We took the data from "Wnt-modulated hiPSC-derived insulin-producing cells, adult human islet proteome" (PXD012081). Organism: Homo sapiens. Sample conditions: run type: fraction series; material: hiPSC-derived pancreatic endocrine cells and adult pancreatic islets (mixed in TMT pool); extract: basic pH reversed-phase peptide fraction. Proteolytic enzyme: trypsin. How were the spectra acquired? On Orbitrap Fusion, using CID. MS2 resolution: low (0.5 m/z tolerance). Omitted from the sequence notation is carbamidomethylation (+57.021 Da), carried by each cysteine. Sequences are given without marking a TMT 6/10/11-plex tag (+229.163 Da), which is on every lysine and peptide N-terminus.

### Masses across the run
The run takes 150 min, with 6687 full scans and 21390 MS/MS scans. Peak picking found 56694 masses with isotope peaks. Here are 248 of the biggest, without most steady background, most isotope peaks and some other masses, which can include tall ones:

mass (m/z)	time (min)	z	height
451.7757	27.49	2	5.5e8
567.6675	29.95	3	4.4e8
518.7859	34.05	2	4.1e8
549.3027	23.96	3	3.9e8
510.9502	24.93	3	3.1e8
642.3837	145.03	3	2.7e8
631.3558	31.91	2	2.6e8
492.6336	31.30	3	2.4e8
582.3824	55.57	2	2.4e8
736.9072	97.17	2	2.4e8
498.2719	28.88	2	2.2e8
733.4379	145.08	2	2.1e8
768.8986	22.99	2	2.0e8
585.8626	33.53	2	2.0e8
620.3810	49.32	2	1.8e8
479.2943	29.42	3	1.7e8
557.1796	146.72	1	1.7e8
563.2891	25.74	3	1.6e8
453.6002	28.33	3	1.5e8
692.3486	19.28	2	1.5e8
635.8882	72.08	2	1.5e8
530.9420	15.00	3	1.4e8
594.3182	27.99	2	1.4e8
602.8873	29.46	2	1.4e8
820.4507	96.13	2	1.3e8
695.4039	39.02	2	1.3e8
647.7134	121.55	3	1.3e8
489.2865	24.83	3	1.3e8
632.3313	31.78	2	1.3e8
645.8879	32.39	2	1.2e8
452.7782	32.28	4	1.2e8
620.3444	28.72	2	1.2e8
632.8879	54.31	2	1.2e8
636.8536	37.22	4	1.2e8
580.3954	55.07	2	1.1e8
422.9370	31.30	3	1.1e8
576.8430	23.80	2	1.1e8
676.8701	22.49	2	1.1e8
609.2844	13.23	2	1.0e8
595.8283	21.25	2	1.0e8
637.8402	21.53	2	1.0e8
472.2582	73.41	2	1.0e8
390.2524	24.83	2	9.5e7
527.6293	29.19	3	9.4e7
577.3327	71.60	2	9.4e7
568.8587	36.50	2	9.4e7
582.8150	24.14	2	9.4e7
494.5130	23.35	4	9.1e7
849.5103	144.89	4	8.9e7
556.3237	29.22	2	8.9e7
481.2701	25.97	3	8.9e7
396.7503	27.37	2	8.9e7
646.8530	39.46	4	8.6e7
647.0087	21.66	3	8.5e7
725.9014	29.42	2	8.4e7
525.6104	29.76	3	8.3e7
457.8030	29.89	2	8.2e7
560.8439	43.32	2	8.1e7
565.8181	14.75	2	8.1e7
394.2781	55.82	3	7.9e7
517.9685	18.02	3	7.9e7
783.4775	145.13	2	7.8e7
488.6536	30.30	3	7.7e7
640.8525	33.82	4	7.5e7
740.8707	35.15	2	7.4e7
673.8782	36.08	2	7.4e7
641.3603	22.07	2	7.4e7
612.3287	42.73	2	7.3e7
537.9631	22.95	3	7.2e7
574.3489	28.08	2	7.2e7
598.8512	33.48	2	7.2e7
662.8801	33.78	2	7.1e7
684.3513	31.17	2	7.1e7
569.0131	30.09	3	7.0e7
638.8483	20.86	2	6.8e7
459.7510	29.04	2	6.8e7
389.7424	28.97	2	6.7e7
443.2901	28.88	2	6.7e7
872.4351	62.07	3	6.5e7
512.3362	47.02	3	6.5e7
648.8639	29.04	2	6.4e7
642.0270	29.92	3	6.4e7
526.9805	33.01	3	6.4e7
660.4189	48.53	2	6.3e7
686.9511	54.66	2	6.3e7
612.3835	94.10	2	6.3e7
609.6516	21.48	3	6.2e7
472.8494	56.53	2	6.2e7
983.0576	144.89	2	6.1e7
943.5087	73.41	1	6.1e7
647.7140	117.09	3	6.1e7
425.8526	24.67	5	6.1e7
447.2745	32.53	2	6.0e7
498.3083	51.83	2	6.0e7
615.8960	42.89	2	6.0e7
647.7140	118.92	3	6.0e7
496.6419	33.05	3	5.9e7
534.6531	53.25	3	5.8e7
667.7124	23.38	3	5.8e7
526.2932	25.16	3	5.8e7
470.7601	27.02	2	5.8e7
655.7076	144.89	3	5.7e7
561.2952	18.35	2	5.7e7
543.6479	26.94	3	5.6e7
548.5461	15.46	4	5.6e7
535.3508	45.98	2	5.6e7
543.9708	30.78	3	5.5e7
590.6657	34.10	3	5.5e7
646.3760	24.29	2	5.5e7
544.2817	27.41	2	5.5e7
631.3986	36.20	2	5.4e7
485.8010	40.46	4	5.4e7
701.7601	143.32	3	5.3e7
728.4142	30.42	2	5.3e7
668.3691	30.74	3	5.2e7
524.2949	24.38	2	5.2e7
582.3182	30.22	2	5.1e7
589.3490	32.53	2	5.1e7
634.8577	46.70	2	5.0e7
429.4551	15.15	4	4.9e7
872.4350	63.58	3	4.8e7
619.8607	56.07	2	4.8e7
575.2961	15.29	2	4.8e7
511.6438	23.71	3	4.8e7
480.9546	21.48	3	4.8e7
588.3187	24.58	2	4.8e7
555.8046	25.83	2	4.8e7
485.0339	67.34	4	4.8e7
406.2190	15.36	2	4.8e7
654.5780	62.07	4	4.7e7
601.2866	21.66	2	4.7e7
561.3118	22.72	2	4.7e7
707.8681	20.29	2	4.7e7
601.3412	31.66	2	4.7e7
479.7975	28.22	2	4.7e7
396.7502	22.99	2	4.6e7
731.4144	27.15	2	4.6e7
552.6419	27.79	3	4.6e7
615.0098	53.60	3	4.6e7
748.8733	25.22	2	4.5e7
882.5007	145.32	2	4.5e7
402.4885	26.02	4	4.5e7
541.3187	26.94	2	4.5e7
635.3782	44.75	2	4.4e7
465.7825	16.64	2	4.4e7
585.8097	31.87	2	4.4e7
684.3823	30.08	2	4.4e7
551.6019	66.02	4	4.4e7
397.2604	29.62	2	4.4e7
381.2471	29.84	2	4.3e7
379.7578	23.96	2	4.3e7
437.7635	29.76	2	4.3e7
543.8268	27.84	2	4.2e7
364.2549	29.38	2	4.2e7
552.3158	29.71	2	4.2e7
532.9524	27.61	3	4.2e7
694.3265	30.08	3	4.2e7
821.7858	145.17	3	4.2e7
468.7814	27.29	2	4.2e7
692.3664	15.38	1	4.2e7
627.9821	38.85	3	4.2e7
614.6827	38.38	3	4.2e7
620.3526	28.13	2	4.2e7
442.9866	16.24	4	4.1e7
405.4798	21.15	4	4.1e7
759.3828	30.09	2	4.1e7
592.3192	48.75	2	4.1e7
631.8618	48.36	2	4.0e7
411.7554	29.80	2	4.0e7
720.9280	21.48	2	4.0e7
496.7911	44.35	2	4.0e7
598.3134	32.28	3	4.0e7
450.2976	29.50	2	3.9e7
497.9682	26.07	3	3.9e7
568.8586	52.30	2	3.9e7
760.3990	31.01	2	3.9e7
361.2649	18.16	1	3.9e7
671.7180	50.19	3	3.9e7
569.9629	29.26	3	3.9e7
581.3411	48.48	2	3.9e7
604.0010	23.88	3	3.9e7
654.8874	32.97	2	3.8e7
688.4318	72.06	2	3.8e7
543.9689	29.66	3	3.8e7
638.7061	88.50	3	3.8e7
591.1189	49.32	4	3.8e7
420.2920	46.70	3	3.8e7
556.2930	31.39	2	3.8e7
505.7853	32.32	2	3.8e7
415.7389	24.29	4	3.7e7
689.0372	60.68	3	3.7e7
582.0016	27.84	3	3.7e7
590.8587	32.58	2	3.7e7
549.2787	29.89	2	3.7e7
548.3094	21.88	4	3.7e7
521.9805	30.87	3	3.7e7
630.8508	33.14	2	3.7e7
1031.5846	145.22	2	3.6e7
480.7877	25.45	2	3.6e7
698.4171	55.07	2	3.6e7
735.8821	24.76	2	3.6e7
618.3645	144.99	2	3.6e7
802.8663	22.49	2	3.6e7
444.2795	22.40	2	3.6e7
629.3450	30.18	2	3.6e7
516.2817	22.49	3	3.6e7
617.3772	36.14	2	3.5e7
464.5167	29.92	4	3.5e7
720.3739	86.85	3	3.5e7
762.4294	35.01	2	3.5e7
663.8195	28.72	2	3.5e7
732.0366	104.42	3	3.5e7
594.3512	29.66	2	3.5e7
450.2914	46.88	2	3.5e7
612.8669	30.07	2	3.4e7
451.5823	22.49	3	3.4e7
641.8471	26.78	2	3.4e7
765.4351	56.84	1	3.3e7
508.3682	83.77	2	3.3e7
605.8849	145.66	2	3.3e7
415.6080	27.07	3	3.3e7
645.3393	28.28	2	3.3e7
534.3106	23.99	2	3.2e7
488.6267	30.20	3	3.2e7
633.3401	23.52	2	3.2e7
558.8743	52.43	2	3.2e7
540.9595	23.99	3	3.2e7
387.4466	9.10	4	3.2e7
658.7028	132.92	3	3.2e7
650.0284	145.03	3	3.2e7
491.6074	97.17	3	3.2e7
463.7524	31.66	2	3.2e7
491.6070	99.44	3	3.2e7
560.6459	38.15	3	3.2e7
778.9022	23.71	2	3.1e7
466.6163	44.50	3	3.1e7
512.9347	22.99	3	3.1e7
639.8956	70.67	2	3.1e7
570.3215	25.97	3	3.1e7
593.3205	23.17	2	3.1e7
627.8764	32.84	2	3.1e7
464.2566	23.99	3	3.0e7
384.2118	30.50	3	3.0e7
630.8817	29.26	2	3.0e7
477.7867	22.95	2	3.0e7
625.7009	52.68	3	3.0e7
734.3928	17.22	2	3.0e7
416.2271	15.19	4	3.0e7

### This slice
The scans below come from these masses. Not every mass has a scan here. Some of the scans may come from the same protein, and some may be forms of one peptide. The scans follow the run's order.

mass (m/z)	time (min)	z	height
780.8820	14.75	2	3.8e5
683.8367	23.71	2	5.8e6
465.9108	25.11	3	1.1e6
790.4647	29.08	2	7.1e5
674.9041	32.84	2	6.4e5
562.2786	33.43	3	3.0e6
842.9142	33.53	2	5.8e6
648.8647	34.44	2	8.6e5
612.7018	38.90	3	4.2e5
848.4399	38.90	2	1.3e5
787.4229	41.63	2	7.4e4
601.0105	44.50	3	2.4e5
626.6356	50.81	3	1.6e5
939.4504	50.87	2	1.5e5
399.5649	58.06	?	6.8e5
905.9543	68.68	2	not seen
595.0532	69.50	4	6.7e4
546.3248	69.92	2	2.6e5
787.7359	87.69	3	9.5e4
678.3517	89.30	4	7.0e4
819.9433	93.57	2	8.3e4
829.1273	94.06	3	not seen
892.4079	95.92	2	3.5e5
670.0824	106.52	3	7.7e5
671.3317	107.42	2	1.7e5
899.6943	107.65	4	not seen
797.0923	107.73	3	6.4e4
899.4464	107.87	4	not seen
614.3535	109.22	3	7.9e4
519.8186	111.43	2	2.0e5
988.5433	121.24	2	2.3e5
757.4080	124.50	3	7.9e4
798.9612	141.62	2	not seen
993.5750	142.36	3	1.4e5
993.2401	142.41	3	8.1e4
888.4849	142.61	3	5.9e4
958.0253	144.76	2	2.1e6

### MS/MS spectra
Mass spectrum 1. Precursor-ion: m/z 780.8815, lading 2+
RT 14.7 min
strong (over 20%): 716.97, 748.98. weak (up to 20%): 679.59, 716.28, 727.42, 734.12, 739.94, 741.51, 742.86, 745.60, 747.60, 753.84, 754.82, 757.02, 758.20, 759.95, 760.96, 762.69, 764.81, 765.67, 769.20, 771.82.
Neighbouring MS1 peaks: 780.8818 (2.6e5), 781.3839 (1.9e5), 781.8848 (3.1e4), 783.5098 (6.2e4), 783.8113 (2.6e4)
Ranked matches:
1. LM(+15.99)SQSM(+15.99)SSVSSR 0.60
2. another sequence or form 0.40
Protein: RB1-inducible coiled-coil protein 1 (RB1CC1, Q8TDY2), if the peptide is right
What each peak is:
* 771.82 = precursor-H2O++

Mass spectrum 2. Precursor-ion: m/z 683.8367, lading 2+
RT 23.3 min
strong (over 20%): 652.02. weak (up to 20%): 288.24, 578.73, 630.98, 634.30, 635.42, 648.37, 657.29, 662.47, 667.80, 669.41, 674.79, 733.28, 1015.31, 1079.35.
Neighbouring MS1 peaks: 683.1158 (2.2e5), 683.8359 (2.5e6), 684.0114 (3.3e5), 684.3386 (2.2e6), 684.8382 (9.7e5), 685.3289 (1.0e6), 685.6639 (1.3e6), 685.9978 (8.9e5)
Ranked matches:
1. M(+15.99)LQDGCELR 0.90
Protein: 3'-5' exoribonuclease 1 (ERI1, Q8IV48)
What each peak is:
* 288.24 = y2
* 634.30 = y5
* 635.42 = y5 isotope
* 733.28 = b4
* 1079.35 = b7

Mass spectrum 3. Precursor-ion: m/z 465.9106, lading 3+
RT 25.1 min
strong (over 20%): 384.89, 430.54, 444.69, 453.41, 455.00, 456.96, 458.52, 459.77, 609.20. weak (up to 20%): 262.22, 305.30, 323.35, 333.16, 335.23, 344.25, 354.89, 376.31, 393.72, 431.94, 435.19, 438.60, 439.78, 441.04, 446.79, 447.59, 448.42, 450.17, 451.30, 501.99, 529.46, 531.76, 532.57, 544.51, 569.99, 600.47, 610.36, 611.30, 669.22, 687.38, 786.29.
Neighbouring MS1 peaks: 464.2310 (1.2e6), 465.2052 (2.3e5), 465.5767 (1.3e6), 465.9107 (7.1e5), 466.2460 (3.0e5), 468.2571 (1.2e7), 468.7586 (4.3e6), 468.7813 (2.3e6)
Ranked matches:
1. LQESVM(+15.99)EASR isolated at M+1 0.98
Protein: Double-strand-break repair protein rad21 homolog (RAD21, O60216)
What each peak is:
* 262.22 = y2
* 305.30 = y5++
* 333.16 = y3
* 354.89 = y6++
* 384.89 = b5-H2O++
* 393.72 = b5++
* 458.52 = b6-H2O++
* 459.77 = precursor-H2O+++
* 531.76 = b7++
* 600.47 = b3
* 609.20 = y5
* 610.36 = y5 isotope
* 687.38 = b4

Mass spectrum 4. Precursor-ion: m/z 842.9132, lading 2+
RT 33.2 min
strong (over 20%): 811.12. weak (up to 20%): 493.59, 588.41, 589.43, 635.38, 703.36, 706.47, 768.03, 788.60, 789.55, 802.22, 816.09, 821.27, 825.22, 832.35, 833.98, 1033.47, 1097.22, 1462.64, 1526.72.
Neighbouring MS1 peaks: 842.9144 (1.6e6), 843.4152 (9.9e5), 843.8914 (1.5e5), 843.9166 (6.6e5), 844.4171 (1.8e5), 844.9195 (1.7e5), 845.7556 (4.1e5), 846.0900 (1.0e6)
Ranked matches:
1. SGFNAM(+15.99)EDAQTLR 0.90
Protein: Annexin A4 (ANXA4, P09525)
What each peak is:
* 588.41 = y5
* 589.43 = y5 isotope
* 635.38 = b4
* 833.98 = precursor-H2O++
* 1033.47 = y9-NH3
* 1097.22 = b8

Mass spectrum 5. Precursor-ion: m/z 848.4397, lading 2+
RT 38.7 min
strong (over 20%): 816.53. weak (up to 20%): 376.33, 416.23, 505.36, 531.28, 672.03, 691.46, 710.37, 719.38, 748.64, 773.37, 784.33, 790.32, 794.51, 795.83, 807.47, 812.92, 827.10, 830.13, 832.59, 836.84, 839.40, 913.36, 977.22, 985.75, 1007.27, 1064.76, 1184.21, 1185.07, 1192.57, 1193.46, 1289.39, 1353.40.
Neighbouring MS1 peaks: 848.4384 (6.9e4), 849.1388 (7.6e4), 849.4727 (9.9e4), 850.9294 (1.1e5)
Ranked matches:
1. LSCEPVM(+15.99)EEK 0.95
Protein: Cdc42 effector protein 3 (CDC42EP3, Q9UKI2)
What each peak is:
* 376.33 = y1
* 505.36 = y2
* 719.38 = b4
* 816.53 = b5
* 839.40 = precursor-H2O++

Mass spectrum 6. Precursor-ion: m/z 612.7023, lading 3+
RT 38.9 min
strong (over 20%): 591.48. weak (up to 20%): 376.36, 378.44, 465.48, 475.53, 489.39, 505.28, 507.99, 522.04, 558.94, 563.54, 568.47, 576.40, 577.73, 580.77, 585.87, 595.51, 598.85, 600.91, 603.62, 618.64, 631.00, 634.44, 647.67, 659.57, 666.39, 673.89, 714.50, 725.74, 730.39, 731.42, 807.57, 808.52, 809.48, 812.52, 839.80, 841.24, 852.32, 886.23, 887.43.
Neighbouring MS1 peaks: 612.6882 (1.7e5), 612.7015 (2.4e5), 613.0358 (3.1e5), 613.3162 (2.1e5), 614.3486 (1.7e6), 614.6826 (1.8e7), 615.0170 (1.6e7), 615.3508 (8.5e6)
Ranked matches:
1. DKVQLM(+15.99)AAEK 0.90
Protein: E3 ubiquitin-protein ligase BRE1A (RNF20, Q5VTR2)
What each peak is:
* 376.36 = y1
* 505.28 = y2
* 576.40 = y3

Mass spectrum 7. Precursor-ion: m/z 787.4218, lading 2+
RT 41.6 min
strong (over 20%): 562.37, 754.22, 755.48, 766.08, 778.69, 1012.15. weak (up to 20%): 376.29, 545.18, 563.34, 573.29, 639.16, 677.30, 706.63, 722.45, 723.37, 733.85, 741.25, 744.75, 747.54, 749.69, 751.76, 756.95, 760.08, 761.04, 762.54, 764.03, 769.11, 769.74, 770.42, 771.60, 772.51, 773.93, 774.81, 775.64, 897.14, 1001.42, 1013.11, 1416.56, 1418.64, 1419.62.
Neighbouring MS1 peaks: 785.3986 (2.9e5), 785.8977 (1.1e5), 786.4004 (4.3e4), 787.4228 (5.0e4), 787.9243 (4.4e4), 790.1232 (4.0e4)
Ranked matches:
1. DNNPQVDWK 0.98
Protein: Epithelial sodium channel subunit alpha (SCNN1A, P37088)
What each peak is:
* 376.29 = y1
* 562.37 = y2
* 563.34 = y2 isotope
* 573.29 = b3
* 677.30 = y3
* 770.42 = a5
* 778.69 = precursor-H2O++
* 1001.42 = y6

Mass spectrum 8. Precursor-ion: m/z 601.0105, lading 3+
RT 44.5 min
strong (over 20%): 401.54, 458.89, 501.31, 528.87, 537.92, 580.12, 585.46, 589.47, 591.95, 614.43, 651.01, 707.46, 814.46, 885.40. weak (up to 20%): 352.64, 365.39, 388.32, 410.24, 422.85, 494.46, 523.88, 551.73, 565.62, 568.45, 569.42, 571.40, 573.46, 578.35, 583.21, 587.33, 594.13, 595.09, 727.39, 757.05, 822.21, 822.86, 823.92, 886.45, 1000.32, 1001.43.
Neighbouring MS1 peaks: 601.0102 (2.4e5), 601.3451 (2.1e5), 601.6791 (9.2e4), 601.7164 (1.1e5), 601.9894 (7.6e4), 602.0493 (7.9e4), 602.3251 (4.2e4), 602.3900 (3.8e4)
Ranked matches:
1. RQATDDASLLIVNR 0.99
Protein: E3 ubiquitin-protein ligase BRE1A (RNF20, Q5VTR2)
What each peak is:
* 388.32 = y3
* 401.54 = b5++
* 458.89 = b6++
* 494.46 = b7++
* 501.31 = y4
* 528.87 = b8-H2O++
* 537.92 = b8++
* 585.46 = b3 or b9-H2O++
* 594.13 = b9++
* 595.09 = precursor-H2O+++
* 614.43 = y5
* 651.01 = b10++
* 707.46 = b11++
* 727.39 = y6
* 757.05 = b12++
* 814.46 = y7
* 885.40 = y8
* 886.45 = y8 isotope

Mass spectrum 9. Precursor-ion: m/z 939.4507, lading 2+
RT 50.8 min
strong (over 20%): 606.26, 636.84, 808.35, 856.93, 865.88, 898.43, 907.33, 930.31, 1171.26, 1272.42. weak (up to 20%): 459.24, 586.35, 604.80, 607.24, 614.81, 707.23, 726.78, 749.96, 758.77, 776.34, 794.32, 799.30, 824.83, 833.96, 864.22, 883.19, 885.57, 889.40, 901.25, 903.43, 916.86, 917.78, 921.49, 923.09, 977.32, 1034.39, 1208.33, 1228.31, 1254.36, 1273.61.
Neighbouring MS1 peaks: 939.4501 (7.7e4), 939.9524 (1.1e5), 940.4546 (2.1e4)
Ranked matches:
1. SM(+15.99)AASGNLGHTPFVDE 0.99
Protein: Cytochrome b-c1 complex subunit 2, mitochondrial (UQCRC2, P22695)
What each peak is:
* 606.26 = b4 or y5
* 636.84 = y12++ or b11++
* 707.23 = y6
* 758.77 = b13++
* 808.35 = b14++
* 856.93 = b15-H2O++
* 864.22 = b7
* 865.88 = b15++
* 883.19 = y8-H2O
* 901.25 = y8
* 930.31 = precursor-H2O++
* 977.32 = b8
* 1034.39 = b9
* 1272.42 = y12
* 1273.61 = y12 isotope

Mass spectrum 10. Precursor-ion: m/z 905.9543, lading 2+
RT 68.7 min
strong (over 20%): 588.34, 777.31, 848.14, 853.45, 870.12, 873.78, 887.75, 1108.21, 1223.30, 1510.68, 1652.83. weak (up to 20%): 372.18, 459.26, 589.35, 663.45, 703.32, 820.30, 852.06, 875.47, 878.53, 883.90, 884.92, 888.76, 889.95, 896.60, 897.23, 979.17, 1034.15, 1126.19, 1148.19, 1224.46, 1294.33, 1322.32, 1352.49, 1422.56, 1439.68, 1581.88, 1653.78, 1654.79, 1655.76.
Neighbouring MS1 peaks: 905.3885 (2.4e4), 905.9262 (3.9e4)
Ranked matches:
1. AASGFNAMEDAQTLR 0.99
Protein: Annexin A4 (ANXA4, P09525)
What each peak is:
* 372.18 = b2
* 459.26 = b3
* 588.34 = y5
* 589.35 = y5 isotope
* 663.45 = b5
* 703.32 = y6
* 777.31 = b6
* 848.14 = b7
* 979.17 = b8
* 1034.15 = y9
* 1108.21 = b9
* 1223.30 = b10
* 1224.46 = b10 isotope
* 1294.33 = b11
* 1352.49 = y12
* 1422.56 = b12
* 1439.68 = y13
* 1510.68 = y14

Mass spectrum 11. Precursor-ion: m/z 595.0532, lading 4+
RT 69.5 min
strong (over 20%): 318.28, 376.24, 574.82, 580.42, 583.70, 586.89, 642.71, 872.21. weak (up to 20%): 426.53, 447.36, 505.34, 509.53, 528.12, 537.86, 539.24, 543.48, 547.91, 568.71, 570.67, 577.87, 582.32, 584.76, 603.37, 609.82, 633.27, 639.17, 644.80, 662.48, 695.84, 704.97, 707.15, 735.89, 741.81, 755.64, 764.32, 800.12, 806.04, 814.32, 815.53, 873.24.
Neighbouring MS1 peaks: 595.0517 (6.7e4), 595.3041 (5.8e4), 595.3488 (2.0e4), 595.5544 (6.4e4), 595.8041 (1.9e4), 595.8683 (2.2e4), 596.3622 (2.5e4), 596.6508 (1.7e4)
Ranked matches:
1. IM(+15.99)LFTNEDNPHGNDSAK 0.99
Protein: X-ray repair cross-complementing protein 6 (XRCC6, P12956)
What each peak is:
* 376.24 = y1
* 447.36 = y2
* 528.12 = y8++
* 543.48 = y13+++
* 603.37 = b3
* 642.71 = y10++
* 662.48 = b9++
* 707.15 = y11++
* 764.32 = y12++
* 814.32 = y13++

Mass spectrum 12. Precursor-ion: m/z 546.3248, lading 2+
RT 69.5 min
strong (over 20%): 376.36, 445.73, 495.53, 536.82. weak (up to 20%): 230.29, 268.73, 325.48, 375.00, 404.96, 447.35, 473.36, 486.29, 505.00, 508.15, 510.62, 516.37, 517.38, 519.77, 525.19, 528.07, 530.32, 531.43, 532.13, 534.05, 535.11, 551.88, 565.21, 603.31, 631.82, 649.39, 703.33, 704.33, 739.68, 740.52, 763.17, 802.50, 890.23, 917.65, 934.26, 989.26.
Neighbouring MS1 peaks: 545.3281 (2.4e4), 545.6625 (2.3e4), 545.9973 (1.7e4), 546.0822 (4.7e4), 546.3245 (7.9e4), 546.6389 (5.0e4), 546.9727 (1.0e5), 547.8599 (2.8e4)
Ranked matches: no reliable match

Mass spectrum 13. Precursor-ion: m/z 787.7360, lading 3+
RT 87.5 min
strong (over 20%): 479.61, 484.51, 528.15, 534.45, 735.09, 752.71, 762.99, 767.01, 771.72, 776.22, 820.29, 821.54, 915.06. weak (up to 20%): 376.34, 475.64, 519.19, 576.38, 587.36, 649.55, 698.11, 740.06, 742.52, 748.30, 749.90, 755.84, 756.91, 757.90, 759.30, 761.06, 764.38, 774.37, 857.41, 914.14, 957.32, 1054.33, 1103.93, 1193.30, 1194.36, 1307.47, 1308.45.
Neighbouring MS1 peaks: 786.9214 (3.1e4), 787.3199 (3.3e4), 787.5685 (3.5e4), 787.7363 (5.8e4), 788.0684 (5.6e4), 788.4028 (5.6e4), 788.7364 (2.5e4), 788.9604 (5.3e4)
Relative to scan 11, this peptide measures about 16.00 Da lighter. Recurring here: scan 11's y1 and y8++. Moved by the same mass: that scan's b3 to 587.36.
Ranked matches:
1. IMLFTNEDNPHGNDSAK 0.99
Protein: X-ray repair cross-complementing protein 6 (XRCC6, P12956)
What each peak is:
* 376.34 = y1
* 528.15 = y8++
* 534.45 = y3
* 587.36 = b3
* 771.72 = b11++
* 820.29 = y6
* 857.41 = b13++
* 914.14 = b14++
* 957.32 = y7
* 1054.33 = y8
* 1193.30 = b8
* 1194.36 = b8 isotope
* 1307.47 = b9
* 1308.45 = b9 isotope

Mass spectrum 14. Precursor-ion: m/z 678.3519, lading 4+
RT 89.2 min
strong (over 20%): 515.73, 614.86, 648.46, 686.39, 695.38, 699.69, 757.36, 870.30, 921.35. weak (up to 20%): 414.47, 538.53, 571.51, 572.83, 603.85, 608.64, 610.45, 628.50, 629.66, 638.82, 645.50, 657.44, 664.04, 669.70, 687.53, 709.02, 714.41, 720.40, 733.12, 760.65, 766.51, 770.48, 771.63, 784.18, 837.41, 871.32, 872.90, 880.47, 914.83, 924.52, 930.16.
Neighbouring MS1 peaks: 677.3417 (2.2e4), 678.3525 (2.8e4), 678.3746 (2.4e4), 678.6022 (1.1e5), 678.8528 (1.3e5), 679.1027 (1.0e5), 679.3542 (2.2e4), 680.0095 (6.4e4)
Ranked matches:
1. ILDDPSPACPHEEHLAALTAAPR 0.99
Protein: Palmitoyl thioesterase CPT1C (CPT1C, Q8TCG5)
What each peak is:
* 414.47 = y4
* 571.51 = b3
* 610.45 = y6-H2O or b14+++
* 628.50 = y6
* 686.39 = b4
* 687.53 = b4 isotope
* 695.38 = b17+++
* 757.36 = y14++
* 770.48 = y8
* 914.83 = b14++
* 921.35 = y17++

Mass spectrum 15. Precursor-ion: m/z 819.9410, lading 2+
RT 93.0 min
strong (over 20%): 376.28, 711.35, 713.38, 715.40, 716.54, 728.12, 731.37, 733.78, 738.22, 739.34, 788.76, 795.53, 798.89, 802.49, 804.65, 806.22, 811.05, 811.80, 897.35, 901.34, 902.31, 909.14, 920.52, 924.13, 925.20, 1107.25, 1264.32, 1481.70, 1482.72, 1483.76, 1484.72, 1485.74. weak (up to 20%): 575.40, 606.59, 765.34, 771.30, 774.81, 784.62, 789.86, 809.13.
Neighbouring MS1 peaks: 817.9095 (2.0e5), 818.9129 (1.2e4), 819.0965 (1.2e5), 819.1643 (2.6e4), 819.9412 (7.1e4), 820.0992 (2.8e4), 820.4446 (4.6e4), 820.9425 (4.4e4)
Ranked matches:
1. CGQYWPLEK 0.98
Protein: Tyrosine-protein phosphatase non-receptor type 9 (PTPN9, P43378)
What each peak is:
* 376.28 = y1
* 575.40 = b3
* 715.40 = y4
* 738.22 = b4
* 811.05 = precursor-H2O++
* 811.80 = precursor-NH3++
* 901.34 = y5
* 924.13 = b5

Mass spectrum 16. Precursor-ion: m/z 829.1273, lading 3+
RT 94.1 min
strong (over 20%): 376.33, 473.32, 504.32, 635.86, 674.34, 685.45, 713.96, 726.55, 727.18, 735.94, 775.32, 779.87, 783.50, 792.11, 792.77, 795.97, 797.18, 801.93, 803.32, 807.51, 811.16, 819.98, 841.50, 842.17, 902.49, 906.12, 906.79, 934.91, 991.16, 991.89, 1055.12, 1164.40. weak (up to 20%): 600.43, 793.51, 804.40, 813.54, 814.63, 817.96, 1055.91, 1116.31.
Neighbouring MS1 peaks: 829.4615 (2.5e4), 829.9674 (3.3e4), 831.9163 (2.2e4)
Ranked matches:
1. GQRPESGEEAVTLVEGLQK 0.99
Protein: Zinc finger protein 202 (ZNF202, O95125)
What each peak is:
* 376.33 = y1
* 504.32 = y2
* 600.43 = b9++
* 635.86 = b10++
* 674.34 = y4
* 685.45 = b11++
* 735.94 = b12++
* 783.50 = b13-H2O++
* 792.77 = b13++
* 801.93 = y13++
* 803.32 = y5
* 804.40 = y5 isotope
* 842.17 = b14++
* 902.49 = y6
* 906.79 = b15++
* 934.91 = b16++
* 991.89 = b17++

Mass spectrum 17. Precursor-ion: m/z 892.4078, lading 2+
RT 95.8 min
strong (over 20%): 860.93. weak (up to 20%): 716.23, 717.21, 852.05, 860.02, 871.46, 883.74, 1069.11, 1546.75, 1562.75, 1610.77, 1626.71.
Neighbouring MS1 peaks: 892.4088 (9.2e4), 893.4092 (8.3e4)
Ranked matches:
1. NWGEGWGFM(+15.99)PSDR 0.60
2. another sequence or form 0.40
Protein: Alpha-amylase 1A (AMY1A, P0DUB6) (or a close relative), if the peptide is right
What each peak is: no assignments

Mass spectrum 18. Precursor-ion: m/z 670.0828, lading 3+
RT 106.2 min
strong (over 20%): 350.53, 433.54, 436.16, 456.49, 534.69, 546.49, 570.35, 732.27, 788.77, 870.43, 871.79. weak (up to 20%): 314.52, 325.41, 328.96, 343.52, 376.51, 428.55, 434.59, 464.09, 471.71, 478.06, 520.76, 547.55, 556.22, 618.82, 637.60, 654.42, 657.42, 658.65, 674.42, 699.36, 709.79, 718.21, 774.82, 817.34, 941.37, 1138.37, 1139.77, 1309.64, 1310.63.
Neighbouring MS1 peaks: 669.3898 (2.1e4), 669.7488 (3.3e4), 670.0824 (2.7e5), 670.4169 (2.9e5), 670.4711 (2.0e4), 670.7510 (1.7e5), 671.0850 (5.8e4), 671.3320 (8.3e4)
Ranked matches: unassigned

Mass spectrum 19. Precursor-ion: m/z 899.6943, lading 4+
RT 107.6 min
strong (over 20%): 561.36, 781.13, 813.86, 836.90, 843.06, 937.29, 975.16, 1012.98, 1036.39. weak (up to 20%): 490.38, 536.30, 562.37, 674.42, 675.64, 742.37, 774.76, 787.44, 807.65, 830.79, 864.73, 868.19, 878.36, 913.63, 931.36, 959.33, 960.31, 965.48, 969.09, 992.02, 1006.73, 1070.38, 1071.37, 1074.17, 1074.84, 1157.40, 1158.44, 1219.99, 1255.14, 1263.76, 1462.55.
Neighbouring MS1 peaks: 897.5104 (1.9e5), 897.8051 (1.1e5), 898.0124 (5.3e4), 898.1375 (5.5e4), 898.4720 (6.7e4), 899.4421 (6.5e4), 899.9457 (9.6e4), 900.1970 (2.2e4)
Ranked matches:
1. TALLESDEHTCPTCHQNDVSPDALIANK isolated at M+1 0.35
2. TALLESDEHTCPTCHQN(+0.98)DVSPDALIANK 0.30
3. TALLESDEHTCPTCHQ(+0.98)NDVSPDALIANK 0.05
4. another sequence or form 0.30
Protein: E3 ubiquitin-protein ligase RBBP6 (RBBP6, Q7Z6E9), if the peptide is right
What each peak is for the leading candidate:
* 490.38 = y2
* 561.36 = y3
* 562.37 = y3 isotope
* 674.42 = y4
* 787.44 = y5
* 813.86 = b19+++
* 843.06 = b13++
* 959.33 = b7
* 960.31 = b7 isotope
* 1006.73 = y16++
* 1070.38 = y8 or b8-H2O
* 1219.99 = b19++

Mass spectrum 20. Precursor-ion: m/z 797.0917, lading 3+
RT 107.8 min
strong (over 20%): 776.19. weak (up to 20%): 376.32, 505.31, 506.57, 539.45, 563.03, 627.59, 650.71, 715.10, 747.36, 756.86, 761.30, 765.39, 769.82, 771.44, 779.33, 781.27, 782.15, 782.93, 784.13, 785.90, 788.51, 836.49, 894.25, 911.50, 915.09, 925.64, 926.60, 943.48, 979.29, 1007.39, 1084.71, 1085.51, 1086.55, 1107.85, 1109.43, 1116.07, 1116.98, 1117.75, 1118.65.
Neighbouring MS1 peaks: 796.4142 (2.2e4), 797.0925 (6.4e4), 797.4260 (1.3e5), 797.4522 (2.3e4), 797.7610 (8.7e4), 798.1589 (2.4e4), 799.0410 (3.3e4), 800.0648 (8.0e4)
Ranked matches:
1. CDEILM(+15.99)EEIKDYK 0.90
Protein: E3 ubiquitin-protein ligase BRE1A (RNF20, Q5VTR2)
What each peak is:
* 505.31 = b2
* 539.45 = y2
* 747.36 = b4
* 765.39 = y8++
* 1107.85 = y5-NH3
* 1118.65 = b7-H2O

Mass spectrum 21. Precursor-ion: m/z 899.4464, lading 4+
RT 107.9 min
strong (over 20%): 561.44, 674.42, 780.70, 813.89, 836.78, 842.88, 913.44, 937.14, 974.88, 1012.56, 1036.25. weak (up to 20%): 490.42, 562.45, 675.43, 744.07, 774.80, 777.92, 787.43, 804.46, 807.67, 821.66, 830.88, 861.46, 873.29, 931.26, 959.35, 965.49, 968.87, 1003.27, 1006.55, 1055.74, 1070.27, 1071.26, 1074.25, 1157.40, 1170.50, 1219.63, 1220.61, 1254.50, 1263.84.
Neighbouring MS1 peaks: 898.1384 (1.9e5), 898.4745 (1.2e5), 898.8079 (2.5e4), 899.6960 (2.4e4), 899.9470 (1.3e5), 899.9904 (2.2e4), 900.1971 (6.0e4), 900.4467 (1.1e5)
Ranked matches:
1. TALLESDEHTCPTCHQNDVSPDALIANK 0.99
Protein: E3 ubiquitin-protein ligase RBBP6 (RBBP6, Q7Z6E9)
What each peak is:
* 490.42 = y2
* 561.44 = y3
* 562.45 = y3 isotope
* 674.42 = y4
* 675.43 = y4 isotope
* 780.70 = b18+++
* 787.43 = y5
* 836.78 = y20+++
* 842.88 = b13++
* 913.44 = b22+++
* 937.14 = b23+++
* 959.35 = b7
* 974.88 = b24+++
* 1006.55 = y16++
* 1012.56 = b25+++
* 1219.63 = b19++

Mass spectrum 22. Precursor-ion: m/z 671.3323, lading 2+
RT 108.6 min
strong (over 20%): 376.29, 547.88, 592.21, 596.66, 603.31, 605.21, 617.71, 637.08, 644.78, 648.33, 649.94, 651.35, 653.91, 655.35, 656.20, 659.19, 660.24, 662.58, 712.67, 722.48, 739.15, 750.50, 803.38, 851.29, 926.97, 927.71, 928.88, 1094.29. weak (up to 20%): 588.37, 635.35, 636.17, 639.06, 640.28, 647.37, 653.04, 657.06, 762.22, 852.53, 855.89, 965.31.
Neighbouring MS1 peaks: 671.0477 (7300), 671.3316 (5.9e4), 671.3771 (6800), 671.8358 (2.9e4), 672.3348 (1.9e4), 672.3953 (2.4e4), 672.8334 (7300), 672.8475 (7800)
Ranked matches:
1. IM(+15.99)LFTNEDN 0.99
Protein: X-ray repair cross-complementing protein 6 (XRCC6, P12956)
What each peak is:
* 592.21 = y5
* 603.31 = b3
* 662.58 = precursor-H2O++
* 739.15 = y6
* 750.50 = b4
* 851.29 = b5
* 965.31 = b6

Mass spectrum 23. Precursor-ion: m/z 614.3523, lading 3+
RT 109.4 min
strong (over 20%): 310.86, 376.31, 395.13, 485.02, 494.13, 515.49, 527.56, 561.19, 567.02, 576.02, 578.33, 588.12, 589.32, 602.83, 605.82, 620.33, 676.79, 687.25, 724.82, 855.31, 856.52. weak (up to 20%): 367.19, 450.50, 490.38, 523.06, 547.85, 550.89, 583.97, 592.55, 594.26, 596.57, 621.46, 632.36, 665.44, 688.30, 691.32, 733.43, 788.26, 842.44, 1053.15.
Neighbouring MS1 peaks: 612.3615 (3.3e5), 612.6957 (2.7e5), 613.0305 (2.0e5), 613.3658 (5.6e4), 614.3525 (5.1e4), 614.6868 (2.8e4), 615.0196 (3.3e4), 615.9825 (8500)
Ranked matches:
1. SCPLPAPTPAPFK 0.99
Protein: von Willebrand factor A domain-containing protein 5B2 (VWA5B2, Q8N398)
What each peak is:
* 310.86 = y3++
* 376.31 = y1
* 494.13 = y7++
* 523.06 = y2
* 527.56 = b8++
* 576.02 = b9++
* 578.33 = y9++
* 620.33 = y3
* 621.46 = y3 isotope
* 687.25 = b4
* 688.30 = b4 isotope
* 691.32 = y4
* 733.43 = b12++
* 788.26 = y5
* 855.31 = b6

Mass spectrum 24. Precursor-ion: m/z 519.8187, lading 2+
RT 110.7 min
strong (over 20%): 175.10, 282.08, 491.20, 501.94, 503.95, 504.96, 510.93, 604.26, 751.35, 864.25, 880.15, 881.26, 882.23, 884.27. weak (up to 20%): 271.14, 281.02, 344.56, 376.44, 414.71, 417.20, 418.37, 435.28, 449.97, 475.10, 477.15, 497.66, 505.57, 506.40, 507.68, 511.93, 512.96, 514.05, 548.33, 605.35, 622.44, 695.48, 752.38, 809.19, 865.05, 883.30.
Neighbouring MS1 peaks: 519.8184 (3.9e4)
Ranked matches: no confident match

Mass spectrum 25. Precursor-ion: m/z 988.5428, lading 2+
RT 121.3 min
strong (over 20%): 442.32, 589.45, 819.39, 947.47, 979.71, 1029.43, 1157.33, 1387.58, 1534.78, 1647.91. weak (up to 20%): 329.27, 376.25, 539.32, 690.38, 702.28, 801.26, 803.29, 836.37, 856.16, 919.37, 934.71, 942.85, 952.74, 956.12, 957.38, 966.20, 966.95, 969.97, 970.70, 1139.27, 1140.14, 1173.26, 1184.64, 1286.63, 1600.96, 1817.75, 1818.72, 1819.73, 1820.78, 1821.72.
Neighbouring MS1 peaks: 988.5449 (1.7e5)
Ranked matches:
1. VLFTEQPETYYK 0.99
Protein: Integrator complex subunit 1 (INTS1, Q8N201)
What each peak is:
* 329.27 = b1
* 376.25 = y1
* 442.32 = b2
* 539.32 = y2
* 589.45 = b3
* 690.38 = b4
* 702.28 = y3
* 801.26 = b5-H2O
* 803.29 = y4
* 819.39 = b5
* 947.47 = b6
* 979.71 = precursor-H2O++
* 1029.43 = y6
* 1157.33 = y7
* 1286.63 = y8
* 1387.58 = y9
* 1534.78 = y10
* 1600.96 = b11
* 1647.91 = y11

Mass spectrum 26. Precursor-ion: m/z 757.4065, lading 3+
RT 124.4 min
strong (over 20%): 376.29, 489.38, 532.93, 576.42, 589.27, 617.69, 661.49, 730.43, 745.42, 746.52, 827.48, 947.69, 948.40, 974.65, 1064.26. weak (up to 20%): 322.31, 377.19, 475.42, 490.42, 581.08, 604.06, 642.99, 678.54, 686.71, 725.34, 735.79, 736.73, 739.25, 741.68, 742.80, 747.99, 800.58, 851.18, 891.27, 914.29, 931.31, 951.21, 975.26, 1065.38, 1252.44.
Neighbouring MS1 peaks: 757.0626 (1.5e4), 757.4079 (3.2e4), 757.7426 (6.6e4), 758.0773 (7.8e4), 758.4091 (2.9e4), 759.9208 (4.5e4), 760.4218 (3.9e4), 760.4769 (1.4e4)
Ranked matches:
1. FLVSCDISTSGQEQIK 0.99
Protein: Synergin gamma (SYNRG, Q9UMZ2)
What each peak is:
* 376.29 = y1
* 489.38 = y2
* 532.93 = b7++
* 576.42 = b8++
* 589.27 = b3
* 604.06 = y9++
* 617.69 = b9-H2O++ or y3
* 661.49 = b10-H2O++
* 827.48 = b13++
* 891.27 = y14++ or b14++
* 931.31 = y6
* 947.69 = y15++
* 948.40 = b15++
* 1064.26 = b7
* 1065.38 = b7 isotope
* 1252.44 = b9

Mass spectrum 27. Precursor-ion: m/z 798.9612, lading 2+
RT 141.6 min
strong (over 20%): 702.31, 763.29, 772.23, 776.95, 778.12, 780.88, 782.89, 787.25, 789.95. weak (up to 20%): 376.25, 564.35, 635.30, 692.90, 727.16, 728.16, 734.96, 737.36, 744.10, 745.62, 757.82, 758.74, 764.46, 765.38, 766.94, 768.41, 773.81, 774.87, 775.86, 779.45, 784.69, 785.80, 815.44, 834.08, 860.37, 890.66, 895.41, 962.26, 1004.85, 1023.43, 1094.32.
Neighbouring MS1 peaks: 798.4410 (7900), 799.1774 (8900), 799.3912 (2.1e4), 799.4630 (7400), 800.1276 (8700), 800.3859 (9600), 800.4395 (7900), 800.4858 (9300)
Ranked matches:
1. SWAQIFATSK 0.99
Protein: Protein MMS22-like (MMS22L, Q6ZRQ5)
What each peak is:
* 376.25 = y1
* 564.35 = y3
* 635.30 = y4
* 702.31 = b4
* 789.95 = precursor-H2O++
* 815.44 = b5
* 895.41 = y6
* 1023.43 = y7

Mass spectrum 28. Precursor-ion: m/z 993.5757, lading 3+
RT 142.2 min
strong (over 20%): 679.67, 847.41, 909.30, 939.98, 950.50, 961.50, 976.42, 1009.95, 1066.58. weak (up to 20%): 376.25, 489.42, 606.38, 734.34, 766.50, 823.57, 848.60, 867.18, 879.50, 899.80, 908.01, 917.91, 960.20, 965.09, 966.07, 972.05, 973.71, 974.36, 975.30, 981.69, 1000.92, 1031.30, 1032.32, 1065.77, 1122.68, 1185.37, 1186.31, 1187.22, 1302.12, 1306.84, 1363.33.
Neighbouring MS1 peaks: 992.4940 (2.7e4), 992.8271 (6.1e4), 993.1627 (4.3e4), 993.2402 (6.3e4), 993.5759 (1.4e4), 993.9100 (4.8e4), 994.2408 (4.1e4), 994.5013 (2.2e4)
Ranked matches:
1. TAIKEQLDSSNSTIAILQTEK isolated at M+1 0.90
2. TAIKEQLDSSN(+0.98)STIAILQTEK 0.05
Either deamidation, or the instrument picked a heavier isotope.
Protein: General vesicular transport factor p115 (USO1, O60763)
What each peak is for the leading candidate:
* 376.25 = y1
* 606.38 = y3
* 679.67 = b8++
* 734.34 = y4
* 766.50 = b10++
* 823.57 = b11++
* 847.41 = y5
* 848.60 = y5 isotope
* 867.18 = b12++
* 917.91 = b13++
* 965.09 = b14-H2O++
* 974.36 = b14++
* 1009.95 = b15++
* 1031.30 = y7
* 1032.32 = y7 isotope
* 1066.58 = b16++
* 1122.68 = b17++
* 1302.12 = b20++

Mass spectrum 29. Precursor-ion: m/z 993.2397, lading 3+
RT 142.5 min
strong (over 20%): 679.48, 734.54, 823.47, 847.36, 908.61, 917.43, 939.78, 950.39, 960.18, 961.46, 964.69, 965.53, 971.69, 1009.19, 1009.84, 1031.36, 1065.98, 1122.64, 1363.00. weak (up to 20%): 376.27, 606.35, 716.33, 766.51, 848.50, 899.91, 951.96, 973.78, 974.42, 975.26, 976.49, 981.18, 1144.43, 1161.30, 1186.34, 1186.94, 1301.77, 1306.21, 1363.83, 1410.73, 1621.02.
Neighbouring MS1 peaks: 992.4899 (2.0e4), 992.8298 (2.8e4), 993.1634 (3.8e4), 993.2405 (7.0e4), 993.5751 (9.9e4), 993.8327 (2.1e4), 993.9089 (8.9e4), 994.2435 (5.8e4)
Ranked matches:
1. TAIKEQLDSSNSTIAILQTEK 0.99
Protein: General vesicular transport factor p115 (USO1, O60763)
What each peak is:
* 376.27 = y1
* 606.35 = y3
* 679.48 = b8++
* 716.33 = y4-H2O
* 734.54 = y4
* 766.51 = b10++
* 823.47 = b11++
* 847.36 = y5
* 848.50 = y5 isotope
* 908.61 = b13-H2O++
* 917.43 = b13++
* 960.18 = y6
* 965.53 = b14-NH3++ or b14-H2O++
* 973.78 = b14++
* 1009.19 = b15++
* 1031.36 = y7
* 1065.98 = b16++
* 1122.64 = b17++
* 1144.43 = y8
* 1186.34 = b18++
* 1301.77 = b20++
* 1621.02 = y13

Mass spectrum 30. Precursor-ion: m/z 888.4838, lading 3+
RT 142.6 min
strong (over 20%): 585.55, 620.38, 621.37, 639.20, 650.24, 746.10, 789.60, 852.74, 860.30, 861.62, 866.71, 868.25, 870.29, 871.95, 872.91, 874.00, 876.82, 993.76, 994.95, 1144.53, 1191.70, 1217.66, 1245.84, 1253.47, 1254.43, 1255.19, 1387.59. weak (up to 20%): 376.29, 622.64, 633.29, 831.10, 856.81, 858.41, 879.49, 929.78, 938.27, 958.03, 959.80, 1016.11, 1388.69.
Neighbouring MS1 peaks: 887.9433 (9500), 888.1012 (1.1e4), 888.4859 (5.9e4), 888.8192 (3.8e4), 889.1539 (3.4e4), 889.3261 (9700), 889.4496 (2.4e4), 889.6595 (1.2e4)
Ranked matches:
1. CNEIINWLDKNQTAEK 0.90
Protein: Heat shock cognate 71 kDa protein (HSPA8, P11142)
What each peak is:
* 376.29 = y1
* 633.29 = b3
* 639.20 = y7++
* 872.91 = b10++
* 959.80 = y12++
* 1016.11 = y13++
* 1144.53 = b15++
* 1387.59 = b9
* 1388.69 = b9 isotope

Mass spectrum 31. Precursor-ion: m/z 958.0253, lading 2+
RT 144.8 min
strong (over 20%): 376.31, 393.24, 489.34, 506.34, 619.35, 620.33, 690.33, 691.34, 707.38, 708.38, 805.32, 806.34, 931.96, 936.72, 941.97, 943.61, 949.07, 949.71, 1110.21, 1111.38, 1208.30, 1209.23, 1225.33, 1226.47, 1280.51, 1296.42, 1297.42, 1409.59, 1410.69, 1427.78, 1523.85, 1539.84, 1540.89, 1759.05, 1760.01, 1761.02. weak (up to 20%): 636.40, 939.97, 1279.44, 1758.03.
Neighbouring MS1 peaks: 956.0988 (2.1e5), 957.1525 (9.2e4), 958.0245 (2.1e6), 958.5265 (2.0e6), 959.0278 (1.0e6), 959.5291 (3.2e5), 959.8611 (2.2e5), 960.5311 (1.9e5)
Ranked matches:
1. YLLADCNEAFIK 0.99
Protein: Double-strand-break repair protein rad21 homolog (RAD21, O60216)
What each peak is:
* 376.31 = y1
* 393.24 = b1
* 489.34 = y2
* 506.34 = b2
* 619.35 = b3
* 620.33 = b3 isotope
* 636.40 = y3
* 690.33 = b4
* 707.38 = y4
* 805.32 = b5
* 949.07 = precursor-H2O++
* 1110.21 = y7
* 1208.30 = b8
* 1225.33 = y8
* 1279.44 = b9
* 1296.42 = y9
* 1409.59 = y10 or b10-NH3
* 1539.84 = b11

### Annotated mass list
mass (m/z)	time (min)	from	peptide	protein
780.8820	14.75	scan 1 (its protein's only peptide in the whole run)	LM(+15.99)SQSM(+15.99)SSVSSR (uncertain)	RB1CC1, if the peptide is right (rests on one peptide)
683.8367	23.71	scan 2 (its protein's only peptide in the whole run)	M(+15.99)LQDGCELR	ERI1 (rests on one peptide)
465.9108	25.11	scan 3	LQESVM(+15.99)EASR isolated at M+1	RAD21
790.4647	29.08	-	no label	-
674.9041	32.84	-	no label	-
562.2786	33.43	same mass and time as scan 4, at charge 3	SGFNAM(+15.99)EDAQTLR	ANXA4
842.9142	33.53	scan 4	SGFNAM(+15.99)EDAQTLR	ANXA4
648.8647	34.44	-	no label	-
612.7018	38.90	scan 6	DKVQLM(+15.99)AAEK	RNF20
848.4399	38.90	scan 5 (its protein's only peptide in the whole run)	LSCEPVM(+15.99)EEK	CDC42EP3 (rests on one peptide)
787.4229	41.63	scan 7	DNNPQVDWK	SCNN1A
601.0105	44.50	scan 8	RQATDDASLLIVNR	RNF20
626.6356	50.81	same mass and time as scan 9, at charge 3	SM(+15.99)AASGNLGHTPFVDE	UQCRC2
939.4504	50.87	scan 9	SM(+15.99)AASGNLGHTPFVDE	UQCRC2
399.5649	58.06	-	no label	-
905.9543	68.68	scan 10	AASGFNAMEDAQTLR	ANXA4
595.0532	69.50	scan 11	IM(+15.99)LFTNEDNPHGNDSAK	XRCC6
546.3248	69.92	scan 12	no label	-
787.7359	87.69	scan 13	IMLFTNEDNPHGNDSAK	XRCC6
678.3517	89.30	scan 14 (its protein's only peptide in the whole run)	ILDDPSPACPHEEHLAALTAAPR	CPT1C (rests on one peptide)
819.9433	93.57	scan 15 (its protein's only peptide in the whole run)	CGQYWPLEK	PTPN9 (rests on one peptide)
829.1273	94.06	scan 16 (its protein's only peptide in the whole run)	GQRPESGEEAVTLVEGLQK	ZNF202 (rests on one peptide)
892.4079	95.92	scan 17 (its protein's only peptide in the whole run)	NWGEGWGFM(+15.99)PSDR (uncertain)	AMY1A (or a close relative), if the peptide is right (rests on one peptide)
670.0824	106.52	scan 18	no label	-
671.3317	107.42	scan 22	IM(+15.99)LFTNEDN	XRCC6
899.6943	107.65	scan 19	TALLESDEHTCPTCHQNDVSPDALIANK isolated at M+1 (only a guess)	RBBP6, if the peptide is right
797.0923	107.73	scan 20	CDEILM(+15.99)EEIKDYK	RNF20
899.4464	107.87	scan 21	TALLESDEHTCPTCHQNDVSPDALIANK	RBBP6
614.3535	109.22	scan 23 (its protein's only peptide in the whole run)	SCPLPAPTPAPFK	VWA5B2 (rests on one peptide)
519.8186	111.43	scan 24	no label	-
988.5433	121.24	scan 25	VLFTEQPETYYK	INTS1
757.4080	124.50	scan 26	FLVSCDISTSGQEQIK	SYNRG
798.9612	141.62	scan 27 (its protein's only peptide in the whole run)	SWAQIFATSK	MMS22L (rests on one peptide)
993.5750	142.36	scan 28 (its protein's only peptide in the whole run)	TAIKEQLDSSNSTIAILQTEK isolated at M+1	USO1 (rests on one peptide)
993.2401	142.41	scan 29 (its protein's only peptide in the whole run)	TAIKEQLDSSNSTIAILQTEK	USO1 (rests on one peptide)
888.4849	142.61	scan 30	CNEIINWLDKNQTAEK	HSPA8
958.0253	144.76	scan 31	YLLADCNEAFIK	RAD21

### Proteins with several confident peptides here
- Scans 3 and 31: 2 peptides of Double-strand-break repair protein rad21 homolog (RAD21, O60216). These scans cover residues 73-84 and 451-460 of its 631 residues.
- Scans 4 and 10: 2 peptides of Annexin A4 (ANXA4, P09525). These scans cover residues 10-24 of its 319 residues.
- Scans 6, 8 and 20: 3 peptides of E3 ubiquitin-protein ligase BRE1A (RNF20, Q5VTR2). These scans cover residues 82-95, 659-668 and 905-917 of its 975 residues.
- Scans 11, 13 and 22: 2 peptides of X-ray repair cross-complementing protein 6 (XRCC6, P12956). These scans cover residues 166-182 of its 609 residues.